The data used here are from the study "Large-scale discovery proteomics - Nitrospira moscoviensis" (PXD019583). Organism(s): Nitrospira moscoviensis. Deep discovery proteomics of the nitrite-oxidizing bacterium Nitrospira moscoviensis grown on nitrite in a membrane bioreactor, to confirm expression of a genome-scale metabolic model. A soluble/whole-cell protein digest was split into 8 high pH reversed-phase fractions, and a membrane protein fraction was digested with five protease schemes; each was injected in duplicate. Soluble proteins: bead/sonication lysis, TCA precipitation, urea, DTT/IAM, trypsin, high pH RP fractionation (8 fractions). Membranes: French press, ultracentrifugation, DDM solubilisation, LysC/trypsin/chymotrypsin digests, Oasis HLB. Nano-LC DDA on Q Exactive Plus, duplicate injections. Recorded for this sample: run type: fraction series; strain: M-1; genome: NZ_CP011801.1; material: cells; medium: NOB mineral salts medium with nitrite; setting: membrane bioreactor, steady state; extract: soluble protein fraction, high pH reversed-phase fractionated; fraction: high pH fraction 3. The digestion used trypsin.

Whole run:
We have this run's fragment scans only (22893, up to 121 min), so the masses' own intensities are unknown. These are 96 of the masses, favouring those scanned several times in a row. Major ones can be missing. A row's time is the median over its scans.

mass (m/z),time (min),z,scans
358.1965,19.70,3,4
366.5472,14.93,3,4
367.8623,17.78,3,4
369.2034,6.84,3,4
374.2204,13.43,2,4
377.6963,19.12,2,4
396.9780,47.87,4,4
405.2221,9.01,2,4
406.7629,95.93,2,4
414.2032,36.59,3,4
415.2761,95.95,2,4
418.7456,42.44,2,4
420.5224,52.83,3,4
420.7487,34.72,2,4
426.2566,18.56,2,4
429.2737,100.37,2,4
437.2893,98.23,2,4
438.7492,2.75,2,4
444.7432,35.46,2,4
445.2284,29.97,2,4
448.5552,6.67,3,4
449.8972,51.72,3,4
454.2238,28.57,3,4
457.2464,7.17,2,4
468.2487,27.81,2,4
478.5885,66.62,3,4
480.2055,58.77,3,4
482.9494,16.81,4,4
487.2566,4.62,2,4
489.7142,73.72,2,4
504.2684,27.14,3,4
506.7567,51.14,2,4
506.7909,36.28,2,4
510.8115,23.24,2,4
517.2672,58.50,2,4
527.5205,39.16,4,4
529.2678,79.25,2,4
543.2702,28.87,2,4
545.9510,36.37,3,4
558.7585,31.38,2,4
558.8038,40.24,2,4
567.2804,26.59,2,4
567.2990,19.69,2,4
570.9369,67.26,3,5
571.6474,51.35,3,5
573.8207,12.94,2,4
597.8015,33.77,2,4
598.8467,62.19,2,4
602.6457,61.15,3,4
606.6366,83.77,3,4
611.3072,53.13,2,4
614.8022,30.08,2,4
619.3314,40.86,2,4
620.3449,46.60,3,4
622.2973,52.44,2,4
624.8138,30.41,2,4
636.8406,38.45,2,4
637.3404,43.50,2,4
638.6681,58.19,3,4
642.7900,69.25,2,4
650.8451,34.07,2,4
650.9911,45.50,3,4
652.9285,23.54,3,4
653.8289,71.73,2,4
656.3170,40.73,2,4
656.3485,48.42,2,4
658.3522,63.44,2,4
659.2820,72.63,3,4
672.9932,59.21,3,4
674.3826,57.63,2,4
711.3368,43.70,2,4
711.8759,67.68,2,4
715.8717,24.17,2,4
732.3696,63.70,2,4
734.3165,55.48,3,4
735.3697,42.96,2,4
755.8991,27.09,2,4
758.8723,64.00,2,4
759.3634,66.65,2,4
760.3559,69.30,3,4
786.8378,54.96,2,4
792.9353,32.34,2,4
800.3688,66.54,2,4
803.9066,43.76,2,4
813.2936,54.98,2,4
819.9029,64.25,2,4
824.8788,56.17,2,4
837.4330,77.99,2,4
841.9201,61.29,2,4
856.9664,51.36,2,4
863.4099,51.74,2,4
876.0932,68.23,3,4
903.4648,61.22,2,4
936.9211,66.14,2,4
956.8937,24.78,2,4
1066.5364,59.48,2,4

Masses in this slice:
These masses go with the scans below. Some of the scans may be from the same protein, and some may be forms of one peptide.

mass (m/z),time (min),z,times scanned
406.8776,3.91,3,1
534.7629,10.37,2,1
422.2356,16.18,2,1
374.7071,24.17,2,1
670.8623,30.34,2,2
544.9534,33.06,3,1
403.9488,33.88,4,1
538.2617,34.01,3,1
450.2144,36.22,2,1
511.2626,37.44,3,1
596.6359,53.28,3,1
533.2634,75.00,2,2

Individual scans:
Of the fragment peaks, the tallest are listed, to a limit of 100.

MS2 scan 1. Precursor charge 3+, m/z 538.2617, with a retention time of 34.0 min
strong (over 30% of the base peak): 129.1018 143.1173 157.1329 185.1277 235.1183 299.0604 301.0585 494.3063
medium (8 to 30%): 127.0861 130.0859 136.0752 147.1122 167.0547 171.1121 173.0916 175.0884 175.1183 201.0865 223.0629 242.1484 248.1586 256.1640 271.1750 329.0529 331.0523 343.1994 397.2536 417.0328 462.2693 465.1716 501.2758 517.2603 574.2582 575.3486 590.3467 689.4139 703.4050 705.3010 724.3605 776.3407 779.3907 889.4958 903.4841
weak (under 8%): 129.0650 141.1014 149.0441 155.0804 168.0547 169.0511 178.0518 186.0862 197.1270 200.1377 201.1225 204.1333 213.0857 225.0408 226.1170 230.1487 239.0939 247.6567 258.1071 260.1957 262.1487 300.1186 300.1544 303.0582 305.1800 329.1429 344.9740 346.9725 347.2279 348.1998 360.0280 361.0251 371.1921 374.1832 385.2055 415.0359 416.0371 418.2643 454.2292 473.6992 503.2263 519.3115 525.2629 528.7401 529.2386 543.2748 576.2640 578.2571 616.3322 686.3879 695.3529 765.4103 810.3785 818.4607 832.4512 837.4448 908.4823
What each peak is:
- 147.1122: y(1)
- 260.1957: y(2)
- 397.2536: y(3)
- 494.3063: y(4)
- 247.6567: y(4)^2
- 724.3605: y(6)
- 837.4448: y(7)
- 908.4823: y(8)
- 576.2640: b(6)
- 705.3010: b(7)
- 776.3407: b(8)
- 129.1018: y(1)-H2O
- 130.0859: y(1)-NH3
- 175.0884: a(2)
Candidate peptides:
- AMKGGMEALDDPHIK | very likely
Protein: ATP citrate lyase, alpha subunit (aclA, A0A0K2G940)
Likely also present: AIAEVATAVTK, 2+, precursor 537.31. Ions: b(2) 185.1277, y(2) 248.1586, b(3) 256.1640, y(3) 347.2279, b(4) 385.2055, y(4) 418.2643, y(5) 519.3115, y(6) 590.3467, y(7) 689.4139, y(8) 818.4607, y(9) 889.4958

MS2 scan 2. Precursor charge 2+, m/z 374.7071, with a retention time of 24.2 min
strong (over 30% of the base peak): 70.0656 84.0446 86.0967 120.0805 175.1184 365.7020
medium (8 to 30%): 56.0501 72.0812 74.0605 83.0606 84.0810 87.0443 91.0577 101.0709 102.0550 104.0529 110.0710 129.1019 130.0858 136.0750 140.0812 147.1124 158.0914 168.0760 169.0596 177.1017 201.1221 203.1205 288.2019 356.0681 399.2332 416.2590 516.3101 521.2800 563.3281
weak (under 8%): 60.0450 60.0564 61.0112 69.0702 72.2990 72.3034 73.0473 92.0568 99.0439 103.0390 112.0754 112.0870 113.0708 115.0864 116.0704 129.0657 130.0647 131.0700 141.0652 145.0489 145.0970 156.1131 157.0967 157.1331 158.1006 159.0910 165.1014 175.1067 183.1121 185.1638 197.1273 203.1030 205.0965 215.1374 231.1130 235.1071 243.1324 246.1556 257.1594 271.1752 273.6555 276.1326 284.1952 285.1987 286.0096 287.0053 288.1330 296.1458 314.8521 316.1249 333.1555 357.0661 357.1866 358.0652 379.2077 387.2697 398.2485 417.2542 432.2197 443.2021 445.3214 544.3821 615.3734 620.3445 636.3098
What each peak is:
- 175.1184: y(1)
- 246.1556: y(2)
- 416.2590: y(4)
- 205.0965: b(2)
- 333.1555: b(3)
- 432.2197: b(4)
- 158.0914: y(1)-NH3
- 398.2485: y(4)-H2O
- 399.2332: y(4)-NH3
- 316.1249: b(3)-NH3
- 177.1017: a(2)
- 365.7020: parent-H2O^2
- 72.0812: Imm-V
- 84.0446: Imm-Q-NH3
- 101.0709: Imm-Q
- 112.0870: Imm-R-NH3
- 120.0805: Imm-F
Candidate peptides:
- GFQVAAR | very likely
Protein: Probable peptidoglycan glycosyltransferase FtsW (ftsW, A0A0K2G8X2)

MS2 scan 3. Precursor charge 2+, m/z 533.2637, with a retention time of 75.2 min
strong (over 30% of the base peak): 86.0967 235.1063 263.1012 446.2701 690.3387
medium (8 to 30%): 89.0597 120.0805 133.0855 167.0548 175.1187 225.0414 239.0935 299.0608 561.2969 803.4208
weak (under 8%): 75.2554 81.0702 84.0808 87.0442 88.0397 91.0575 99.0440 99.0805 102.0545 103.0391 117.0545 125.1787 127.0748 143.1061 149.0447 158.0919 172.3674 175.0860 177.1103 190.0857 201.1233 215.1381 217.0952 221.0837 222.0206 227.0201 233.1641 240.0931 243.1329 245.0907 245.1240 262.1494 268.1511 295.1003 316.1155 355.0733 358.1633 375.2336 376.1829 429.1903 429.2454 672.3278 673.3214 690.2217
What each peak is:
- 175.1187: y(1)
- 262.1494: y(2)
- 375.2336: y(3)
- 446.2701: y(4)
- 561.2969: y(5)
- 690.3387: y(6)
- 803.4208: y(7)
- 263.1012: b(2)
- 376.1829: b(3)
- 158.0919: y(1)-NH3
- 245.1240: y(2)-NH3
- 429.2454: y(4)-NH3
- 672.3278: y(6)-H2O
- 245.0907: b(2)-H2O
- 88.0397: a(1)
- 235.1063: a(2)
- 201.1233: LS internal
- 215.1381: LE-CO internal
- 243.1329: LE internal
- 86.0967: Imm-L/I
- 102.0545: Imm-E
- 120.0805: Imm-F
Candidate peptides:
- DFLEDALSR | near certain
Protein: HEPN domain-containing protein (NITMOv2_0577, A0A0K2G7T1)

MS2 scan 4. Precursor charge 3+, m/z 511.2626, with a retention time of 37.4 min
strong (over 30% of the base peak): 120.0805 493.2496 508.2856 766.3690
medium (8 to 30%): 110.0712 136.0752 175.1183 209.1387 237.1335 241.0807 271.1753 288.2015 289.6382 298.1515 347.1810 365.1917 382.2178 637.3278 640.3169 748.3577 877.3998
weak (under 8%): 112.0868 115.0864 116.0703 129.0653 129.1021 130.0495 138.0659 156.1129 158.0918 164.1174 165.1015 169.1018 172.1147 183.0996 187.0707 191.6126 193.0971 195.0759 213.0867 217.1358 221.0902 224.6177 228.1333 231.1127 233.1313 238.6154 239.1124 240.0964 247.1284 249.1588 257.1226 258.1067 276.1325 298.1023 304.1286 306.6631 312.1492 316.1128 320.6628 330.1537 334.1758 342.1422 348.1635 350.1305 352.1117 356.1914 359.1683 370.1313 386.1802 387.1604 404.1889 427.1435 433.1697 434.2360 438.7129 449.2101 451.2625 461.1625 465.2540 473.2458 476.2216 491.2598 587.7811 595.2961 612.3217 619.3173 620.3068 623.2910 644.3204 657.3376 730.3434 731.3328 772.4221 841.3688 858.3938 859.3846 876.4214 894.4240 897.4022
What each peak is:
- 175.1183: y(1)
- 288.2015: y(2)
- 772.4221: y(7)
- 587.7811: y(11)^2
- 644.3204: y(12)^2
- 158.0918: y(1)-NH3
- 271.1753: y(2)-NH3
- 217.1358: a(2)
- 112.0868: Imm-R-NH3
Candidate peptides:
- MILGEESPDKGSIR | very likely
Protein: Putative ABC-type transport system, ATPase component (NITMOv2_4056, A0A0K2GHL6)
Likely also present: HVQQFQEEGYLR, 3+, precursor 511.92. Ions: b(2) 237.1335, b(3) 365.1917, y(3) 451.2625, b(4) 493.2496, y(4) 508.2856, b(5) 640.3169, y(6) 766.3690, y(7) 894.4240

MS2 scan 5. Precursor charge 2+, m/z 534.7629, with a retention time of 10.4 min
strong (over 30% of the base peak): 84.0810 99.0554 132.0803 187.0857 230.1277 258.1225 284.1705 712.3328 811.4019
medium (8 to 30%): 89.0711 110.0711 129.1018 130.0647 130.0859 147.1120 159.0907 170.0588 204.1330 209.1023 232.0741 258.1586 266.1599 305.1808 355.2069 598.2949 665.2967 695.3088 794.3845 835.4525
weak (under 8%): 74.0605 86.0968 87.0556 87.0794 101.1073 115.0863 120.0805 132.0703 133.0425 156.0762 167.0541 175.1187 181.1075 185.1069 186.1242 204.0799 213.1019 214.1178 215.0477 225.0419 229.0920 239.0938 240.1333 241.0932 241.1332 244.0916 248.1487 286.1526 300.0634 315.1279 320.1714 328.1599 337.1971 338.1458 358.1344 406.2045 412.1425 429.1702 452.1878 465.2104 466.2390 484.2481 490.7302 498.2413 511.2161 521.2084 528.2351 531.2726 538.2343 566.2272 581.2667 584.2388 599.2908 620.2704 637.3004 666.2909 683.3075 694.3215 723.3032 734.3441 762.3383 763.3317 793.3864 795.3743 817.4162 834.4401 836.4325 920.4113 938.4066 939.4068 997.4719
What each peak is:
- 147.1120: y(1)
- 284.1705: y(2)
- 355.2069: y(3)
- 484.2481: y(4)
- 598.2949: y(5)
- 712.3328: y(6)
- 811.4019: y(7)
- 406.2045: y(7)^2
- 997.4719: y(8)
- 258.1225: b(2)
- 129.1018: y(1)-H2O
- 130.0859: y(1)-NH3
- 266.1599: y(2)-H2O
- 337.1971: y(3)-H2O
- 466.2390: y(4)-H2O
- 581.2667: y(5)-NH3
- 694.3215: y(6)-H2O
- 695.3088: y(6)-NH3
- 793.3864: y(7)-H2O
- 490.7302: y(8)-NH3^2
- 230.1277: a(2)
- 181.1075: AH-CO internal
- 186.1242: VN-CO internal
- 209.1023: AH internal
- 214.1178: VN internal
- 229.0920: NN internal
- 244.0916: NE internal
- 258.1586: WV-CO internal
- 286.1526: WV internal
- 315.1279: NEA internal
- 328.1599: VNN internal
- 338.1458: EAH internal
- 358.1344: NNE internal
- 429.1702: NNEA internal
- 452.1878: NEAH internal
- 84.0810: Imm-K-NH3
- 87.0556: Imm-N
- 101.1073: Imm-K
- 110.0711: Imm-H
- 159.0907: Imm-W
Candidate peptides:
- AWVNNEAHK | near certain
Protein: Putative Acriflavine resistance protein A (NITMOv2_2411, A0A0K2GCZ0)

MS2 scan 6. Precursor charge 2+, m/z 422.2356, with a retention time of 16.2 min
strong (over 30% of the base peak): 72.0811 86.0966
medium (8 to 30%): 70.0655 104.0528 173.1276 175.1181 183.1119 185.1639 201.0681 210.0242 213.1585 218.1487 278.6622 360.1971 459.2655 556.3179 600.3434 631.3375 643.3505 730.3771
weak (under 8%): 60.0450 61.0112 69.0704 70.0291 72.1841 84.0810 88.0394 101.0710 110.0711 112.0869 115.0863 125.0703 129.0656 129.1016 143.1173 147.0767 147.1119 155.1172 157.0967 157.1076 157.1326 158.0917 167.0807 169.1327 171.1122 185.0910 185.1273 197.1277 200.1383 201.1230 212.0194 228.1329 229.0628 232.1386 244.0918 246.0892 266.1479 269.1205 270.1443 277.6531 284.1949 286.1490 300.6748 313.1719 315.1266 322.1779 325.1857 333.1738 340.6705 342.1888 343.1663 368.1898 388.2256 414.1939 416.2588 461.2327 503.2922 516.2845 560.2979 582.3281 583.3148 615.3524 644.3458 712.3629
What each peak is:
- 175.1181: y(1)
- 232.1386: y(2)
- 360.1971: y(3)
- 459.2655: y(4)
- 556.3179: y(5)
- 278.6622: y(5)^2
- 643.3505: y(6)
- 322.1779: y(6)^2
- 730.3771: y(7)
- 201.1230: b(2)
- 157.1076: y(1)-H2O
- 158.0917: y(1)-NH3
- 342.1888: y(3)-H2O
- 313.1719: y(6)-H2O^2
- 712.3629: y(7)-H2O
- 183.1119: b(2)-H2O
- 270.1443: b(3)-H2O
- 173.1276: a(2)
- 157.0967: SP-CO internal
- 167.0807: SP-H2O internal
- 169.1327: PV-CO internal
- 185.0910: SP internal
- 197.1277: PV internal
- 200.1383: VQ-CO internal
- 228.1329: VQ internal
- 325.1857: PVQ internal
- 60.0450: Imm-S
- 70.0655: Imm-P
- 72.0811: Imm-V
- 86.0966: Imm-L/I
- 101.0710: Imm-Q
- 112.0869: Imm-R-NH3
Candidate peptides:
- ISSPVQGR | near certain
Protein: Putative Acriflavine resistance protein A (NITMOv2_2411, A0A0K2GCZ0)
Likely also present: VLAVGADAK, 2+, precursor 422.25. Ions: y(1) 147.1119, b(2) 213.1585, y(2) 218.1487, b(3) 284.1949, y(3) 333.1738, y(5) 461.2327, y(6) 560.2979, y(7) 631.3375

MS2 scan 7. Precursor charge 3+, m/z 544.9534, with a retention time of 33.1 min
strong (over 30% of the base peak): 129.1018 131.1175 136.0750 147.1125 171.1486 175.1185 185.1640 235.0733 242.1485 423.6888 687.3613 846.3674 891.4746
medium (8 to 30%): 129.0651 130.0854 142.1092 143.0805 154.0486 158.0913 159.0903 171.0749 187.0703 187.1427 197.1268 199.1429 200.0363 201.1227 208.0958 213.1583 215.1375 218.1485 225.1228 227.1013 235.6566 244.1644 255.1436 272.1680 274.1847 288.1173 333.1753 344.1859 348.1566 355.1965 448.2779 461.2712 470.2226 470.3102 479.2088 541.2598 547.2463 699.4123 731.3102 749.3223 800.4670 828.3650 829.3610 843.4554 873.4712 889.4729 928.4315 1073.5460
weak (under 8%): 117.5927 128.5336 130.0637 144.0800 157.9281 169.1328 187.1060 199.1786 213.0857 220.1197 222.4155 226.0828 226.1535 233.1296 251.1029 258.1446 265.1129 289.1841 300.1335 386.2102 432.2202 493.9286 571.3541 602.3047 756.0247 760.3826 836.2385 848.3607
What each peak is:
- 147.1125: y(1)
- 218.1485: y(2)
- 333.1753: y(3)
- 461.2712: y(4)
- 687.3613: y(6)
- 344.1859: y(6)^2
- 843.4554: y(8)
- 1073.5460: y(10)
- 760.3826: y(14)^2
- 213.1583: b(2)
- 129.1018: y(1)-H2O
- 130.0854: y(1)-NH3
- 201.1227: y(2)-NH3
- 185.1640: a(2)
Candidate peptides:
- LVSM[Oxidation]ITEGVPEKDAK | near certain
Protein: ATP citrate lyase, alpha subunit (aclA, A0A0K2G940)

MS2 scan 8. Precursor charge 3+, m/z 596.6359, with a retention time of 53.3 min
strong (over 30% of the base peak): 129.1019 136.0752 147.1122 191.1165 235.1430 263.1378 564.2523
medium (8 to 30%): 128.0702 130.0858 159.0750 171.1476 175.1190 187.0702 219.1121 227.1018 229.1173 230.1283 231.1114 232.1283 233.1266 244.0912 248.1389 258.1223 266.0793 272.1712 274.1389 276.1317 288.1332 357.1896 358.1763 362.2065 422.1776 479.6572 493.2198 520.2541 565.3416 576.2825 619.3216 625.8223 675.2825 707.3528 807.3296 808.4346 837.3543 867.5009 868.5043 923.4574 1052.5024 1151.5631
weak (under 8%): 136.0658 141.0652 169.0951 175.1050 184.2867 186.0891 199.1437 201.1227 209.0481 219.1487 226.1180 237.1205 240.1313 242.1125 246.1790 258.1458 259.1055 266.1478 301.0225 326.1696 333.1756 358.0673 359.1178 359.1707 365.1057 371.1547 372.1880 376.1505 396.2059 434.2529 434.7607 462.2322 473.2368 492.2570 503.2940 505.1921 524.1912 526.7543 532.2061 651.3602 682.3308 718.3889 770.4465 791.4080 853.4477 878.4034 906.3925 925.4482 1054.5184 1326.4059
What each peak is:
- 147.1122: y(1)
- 246.1790: y(2)
- 565.3416: y(4)
- 808.4346: y(6)
- 923.4574: y(7)
- 462.2322: y(7)^2
- 1052.5024: y(8)
- 526.7543: y(8)^2
- 1151.5631: y(9)
- 576.2825: y(9)^2
- 625.8223: y(10)^2
- 707.3528: y(11)^2
- 276.1317: b(2)
- 129.1019: y(1)-H2O
- 130.0858: y(1)-NH3
- 791.4080: y(6)-NH3
- 396.2059: y(6)-NH3^2
- 258.1223: b(2)-H2O
- 259.1055: b(2)-NH3
- 357.1896: b(3)-H2O
- 358.1763: b(3)-NH3
- 520.2541: b(4)-H2O
- 619.3216: b(5)-H2O
- 718.3889: b(6)-H2O
- 248.1389: a(2)
- 359.1178: DQD internal
- 362.2065: VYV internal
- 136.0752: Imm-Y
Candidate peptides:
- QFVYVVEDQDRYVK | near certain
Protein: Putative Acriflavine resistance protein A (NITMOv2_2411, A0A0K2GCZ0)

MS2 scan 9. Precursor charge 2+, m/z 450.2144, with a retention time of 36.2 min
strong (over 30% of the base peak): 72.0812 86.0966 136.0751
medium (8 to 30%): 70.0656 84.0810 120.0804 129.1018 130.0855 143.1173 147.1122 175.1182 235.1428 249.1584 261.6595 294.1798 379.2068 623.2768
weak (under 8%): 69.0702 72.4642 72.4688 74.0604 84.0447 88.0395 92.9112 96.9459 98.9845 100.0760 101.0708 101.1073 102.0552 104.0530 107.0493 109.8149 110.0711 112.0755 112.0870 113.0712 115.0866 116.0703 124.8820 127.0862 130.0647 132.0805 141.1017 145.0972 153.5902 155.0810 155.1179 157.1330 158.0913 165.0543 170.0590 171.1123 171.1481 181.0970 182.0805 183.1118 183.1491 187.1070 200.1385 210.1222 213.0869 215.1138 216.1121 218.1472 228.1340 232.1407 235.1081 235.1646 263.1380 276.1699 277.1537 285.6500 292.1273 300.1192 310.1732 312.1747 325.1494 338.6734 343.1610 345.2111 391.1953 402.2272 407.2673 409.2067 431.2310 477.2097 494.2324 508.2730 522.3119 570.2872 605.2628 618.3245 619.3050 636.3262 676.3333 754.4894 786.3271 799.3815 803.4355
What each peak is:
- 175.1182: y(1)
- 232.1407: y(2)
- 379.2068: y(3)
- 494.2324: y(4)
- 623.2768: y(5)
- 277.1537: b(2)
- 158.0913: y(1)-NH3
- 215.1138: y(2)-NH3
- 477.2097: y(4)-NH3
- 605.2628: y(5)-H2O
- 249.1584: a(2)
- 84.0447: Imm-E-H2O
- 86.0966: Imm-L/I
- 88.0395: Imm-D
- 102.0552: Imm-E
- 112.0870: Imm-R-NH3
- 120.0804: Imm-F
- 136.0751: Imm-Y
Candidate peptides:
- LYEDFGR | near certain
Protein: Putative ABC-type transport system, ATPase component (NITMOv2_4056, A0A0K2GHL6)

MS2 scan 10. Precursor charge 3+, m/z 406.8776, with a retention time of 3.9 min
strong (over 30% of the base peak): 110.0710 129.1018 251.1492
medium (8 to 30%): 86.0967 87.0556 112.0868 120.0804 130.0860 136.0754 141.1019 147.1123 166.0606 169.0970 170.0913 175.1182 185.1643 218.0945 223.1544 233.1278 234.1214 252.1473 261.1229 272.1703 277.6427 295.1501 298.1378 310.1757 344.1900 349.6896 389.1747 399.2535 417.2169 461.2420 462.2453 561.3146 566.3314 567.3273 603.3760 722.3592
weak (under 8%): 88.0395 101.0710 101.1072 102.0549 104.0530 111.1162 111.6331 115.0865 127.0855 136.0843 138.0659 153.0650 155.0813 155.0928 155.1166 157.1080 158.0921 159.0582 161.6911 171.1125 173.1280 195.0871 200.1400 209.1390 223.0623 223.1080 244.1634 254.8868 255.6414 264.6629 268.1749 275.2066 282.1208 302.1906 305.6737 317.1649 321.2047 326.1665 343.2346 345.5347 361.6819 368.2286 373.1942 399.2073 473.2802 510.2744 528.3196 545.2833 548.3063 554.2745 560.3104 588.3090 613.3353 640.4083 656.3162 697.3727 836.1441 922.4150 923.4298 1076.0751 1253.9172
What each peak is:
- 175.1182: y(1)
- 272.1703: y(2)
- 510.2744: y(4)
- 255.6414: y(4)^2
- 722.3592: y(6)
- 361.6819: y(6)^2
- 200.1400: b(2)
- 368.2286: b(4)
- 157.1080: y(1)-H2O
- 158.0921: y(1)-NH3
- 101.1072: a(1)
- 88.0395: Imm-D
- 102.0549: Imm-E
- 110.0710: Imm-H
- 112.0868: Imm-R-NH3
Candidate peptides:
- KAPAEPDTHPR | near certain
Protein: Putative Acriflavine resistance protein A (NITMOv2_2411, A0A0K2GCZ0)

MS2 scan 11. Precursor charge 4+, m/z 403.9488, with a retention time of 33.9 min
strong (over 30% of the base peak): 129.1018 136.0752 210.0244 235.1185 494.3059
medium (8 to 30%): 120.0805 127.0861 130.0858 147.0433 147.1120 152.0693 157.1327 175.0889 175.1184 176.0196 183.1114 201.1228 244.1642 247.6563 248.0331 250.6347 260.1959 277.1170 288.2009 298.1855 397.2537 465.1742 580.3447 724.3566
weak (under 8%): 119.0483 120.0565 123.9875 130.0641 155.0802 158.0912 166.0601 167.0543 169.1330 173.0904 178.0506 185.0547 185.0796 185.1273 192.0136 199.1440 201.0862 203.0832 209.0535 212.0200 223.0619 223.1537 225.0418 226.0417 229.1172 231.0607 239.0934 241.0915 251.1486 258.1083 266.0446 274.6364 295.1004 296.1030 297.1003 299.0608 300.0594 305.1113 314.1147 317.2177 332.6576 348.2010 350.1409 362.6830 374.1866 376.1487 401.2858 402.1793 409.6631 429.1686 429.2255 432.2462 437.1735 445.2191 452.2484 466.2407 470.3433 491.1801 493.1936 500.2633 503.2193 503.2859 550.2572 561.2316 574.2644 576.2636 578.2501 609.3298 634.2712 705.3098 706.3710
The same neutral mass as scan 1, in a different charge state and at about the same time. Shared peaks include scan 1's b(6), b(7), y(1), y(2), y(3), y(4), y(4)^2 and y(6).
What each peak is:
- 147.1120: y(1)
- 260.1959: y(2)
- 397.2537: y(3)
- 494.3059: y(4)
- 247.6563: y(4)^2
- 609.3298: y(5)
- 724.3566: y(6)
- 362.6830: y(6)^2
- 203.0832: b(2)
- 445.2191: b(5)
- 576.2636: b(6)
- 705.3098: b(7)
- 129.1018: y(1)-H2O
- 130.0858: y(1)-NH3
- 175.0889: a(2)
Candidate peptides:
- AMKGGMEALDDPHIK | near certain
Protein: ATP citrate lyase, alpha subunit (aclA, A0A0K2G940)

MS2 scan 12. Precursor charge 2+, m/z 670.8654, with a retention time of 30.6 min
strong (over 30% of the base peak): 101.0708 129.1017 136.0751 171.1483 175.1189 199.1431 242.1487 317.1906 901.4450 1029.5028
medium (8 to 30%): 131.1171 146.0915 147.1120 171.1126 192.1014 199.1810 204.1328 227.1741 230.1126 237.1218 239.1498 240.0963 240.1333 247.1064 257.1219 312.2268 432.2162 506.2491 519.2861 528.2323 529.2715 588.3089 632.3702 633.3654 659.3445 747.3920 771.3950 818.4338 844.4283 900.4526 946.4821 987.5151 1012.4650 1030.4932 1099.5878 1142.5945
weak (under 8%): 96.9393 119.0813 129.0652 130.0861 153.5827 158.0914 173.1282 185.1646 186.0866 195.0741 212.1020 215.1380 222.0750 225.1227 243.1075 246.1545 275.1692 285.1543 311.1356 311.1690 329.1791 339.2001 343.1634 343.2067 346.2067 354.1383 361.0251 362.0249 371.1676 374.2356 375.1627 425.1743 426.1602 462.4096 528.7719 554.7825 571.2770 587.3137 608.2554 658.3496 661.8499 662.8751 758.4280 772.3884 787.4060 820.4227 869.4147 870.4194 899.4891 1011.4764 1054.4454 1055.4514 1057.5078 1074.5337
What each peak is:
- 175.1189: y(1)
- 246.1545: y(2)
- 317.1906: y(3)
- 432.2162: y(4)
- 588.3089: y(6)
- 659.3445: y(7)
- 787.4060: y(8)
- 844.4283: y(9)
- 901.4450: y(10)
- 1029.5028: y(11)
- 1142.5945: y(12)
- 199.1431: b(2)
- 312.2268: b(3)
- 158.0914: y(1)-NH3
- 571.2770: y(6)-NH3
- 1012.4650: y(11)-NH3
- 171.1483: a(2)
- 661.8499: parent-H2O^2
- 243.1075: QGG internal
- 257.1219: GQA internal
- 371.1676: QGGQ internal
- 101.0708: Imm-Q
Candidate peptides:
- VVIQGGQAGVN[Deamidated]AAR | near certain
Protein: ATP citrate lyase, alpha subunit (aclA, A0A0K2G940)

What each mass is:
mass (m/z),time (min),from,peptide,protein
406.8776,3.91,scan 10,KAPAEPDTHPR,Putative Acriflavine resistance protein A (A0A0K2GCZ0)
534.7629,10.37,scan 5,AWVNNEAHK,Putative Acriflavine resistance protein A (A0A0K2GCZ0)
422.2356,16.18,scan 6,ISSPVQGR,Putative Acriflavine resistance protein A (A0A0K2GCZ0)
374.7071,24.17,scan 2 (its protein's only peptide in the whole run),GFQVAAR,ftsW (rests on one peptide)
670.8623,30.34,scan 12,VVIQGGQAGVN[Deamidated]AAR,aclA
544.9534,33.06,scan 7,LVSM[Oxidation]ITEGVPEKDAK,aclA
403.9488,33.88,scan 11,AMKGGMEALDDPHIK,aclA
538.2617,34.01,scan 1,AMKGGMEALDDPHIK,aclA
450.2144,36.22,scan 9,LYEDFGR,"Putative ABC-type transport system, ATPase component (A0A0K2GHL6)"
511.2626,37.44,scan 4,MILGEESPDKGSIR,"Putative ABC-type transport system, ATPase component (A0A0K2GHL6)"
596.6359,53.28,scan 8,QFVYVVEDQDRYVK,Putative Acriflavine resistance protein A (A0A0K2GCZ0)
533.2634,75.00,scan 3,DFLEDALSR,HEPN domain-containing protein (A0A0K2G7T1)

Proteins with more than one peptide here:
- Scans 1, 7, 11 and 12: 3 peptides of ATP citrate lyase, alpha subunit (aclA, A0A0K2G940). These scans cover residues 11-24 and 91-120 of its 606 residues.
- Scans 4 and 9: 2 peptides of Putative ABC-type transport system, ATPase component (NITMOv2_4056, A0A0K2GHL6). These scans cover residues 46-59 and 567-573 of its 613 residues.
- Scans 5, 6, 8 and 10: 4 peptides of Putative Acriflavine resistance protein A (NITMOv2_2411, A0A0K2GCZ0). These scans cover residues 48-58, 89-96, 296-304 and 338-351 of its 392 residues.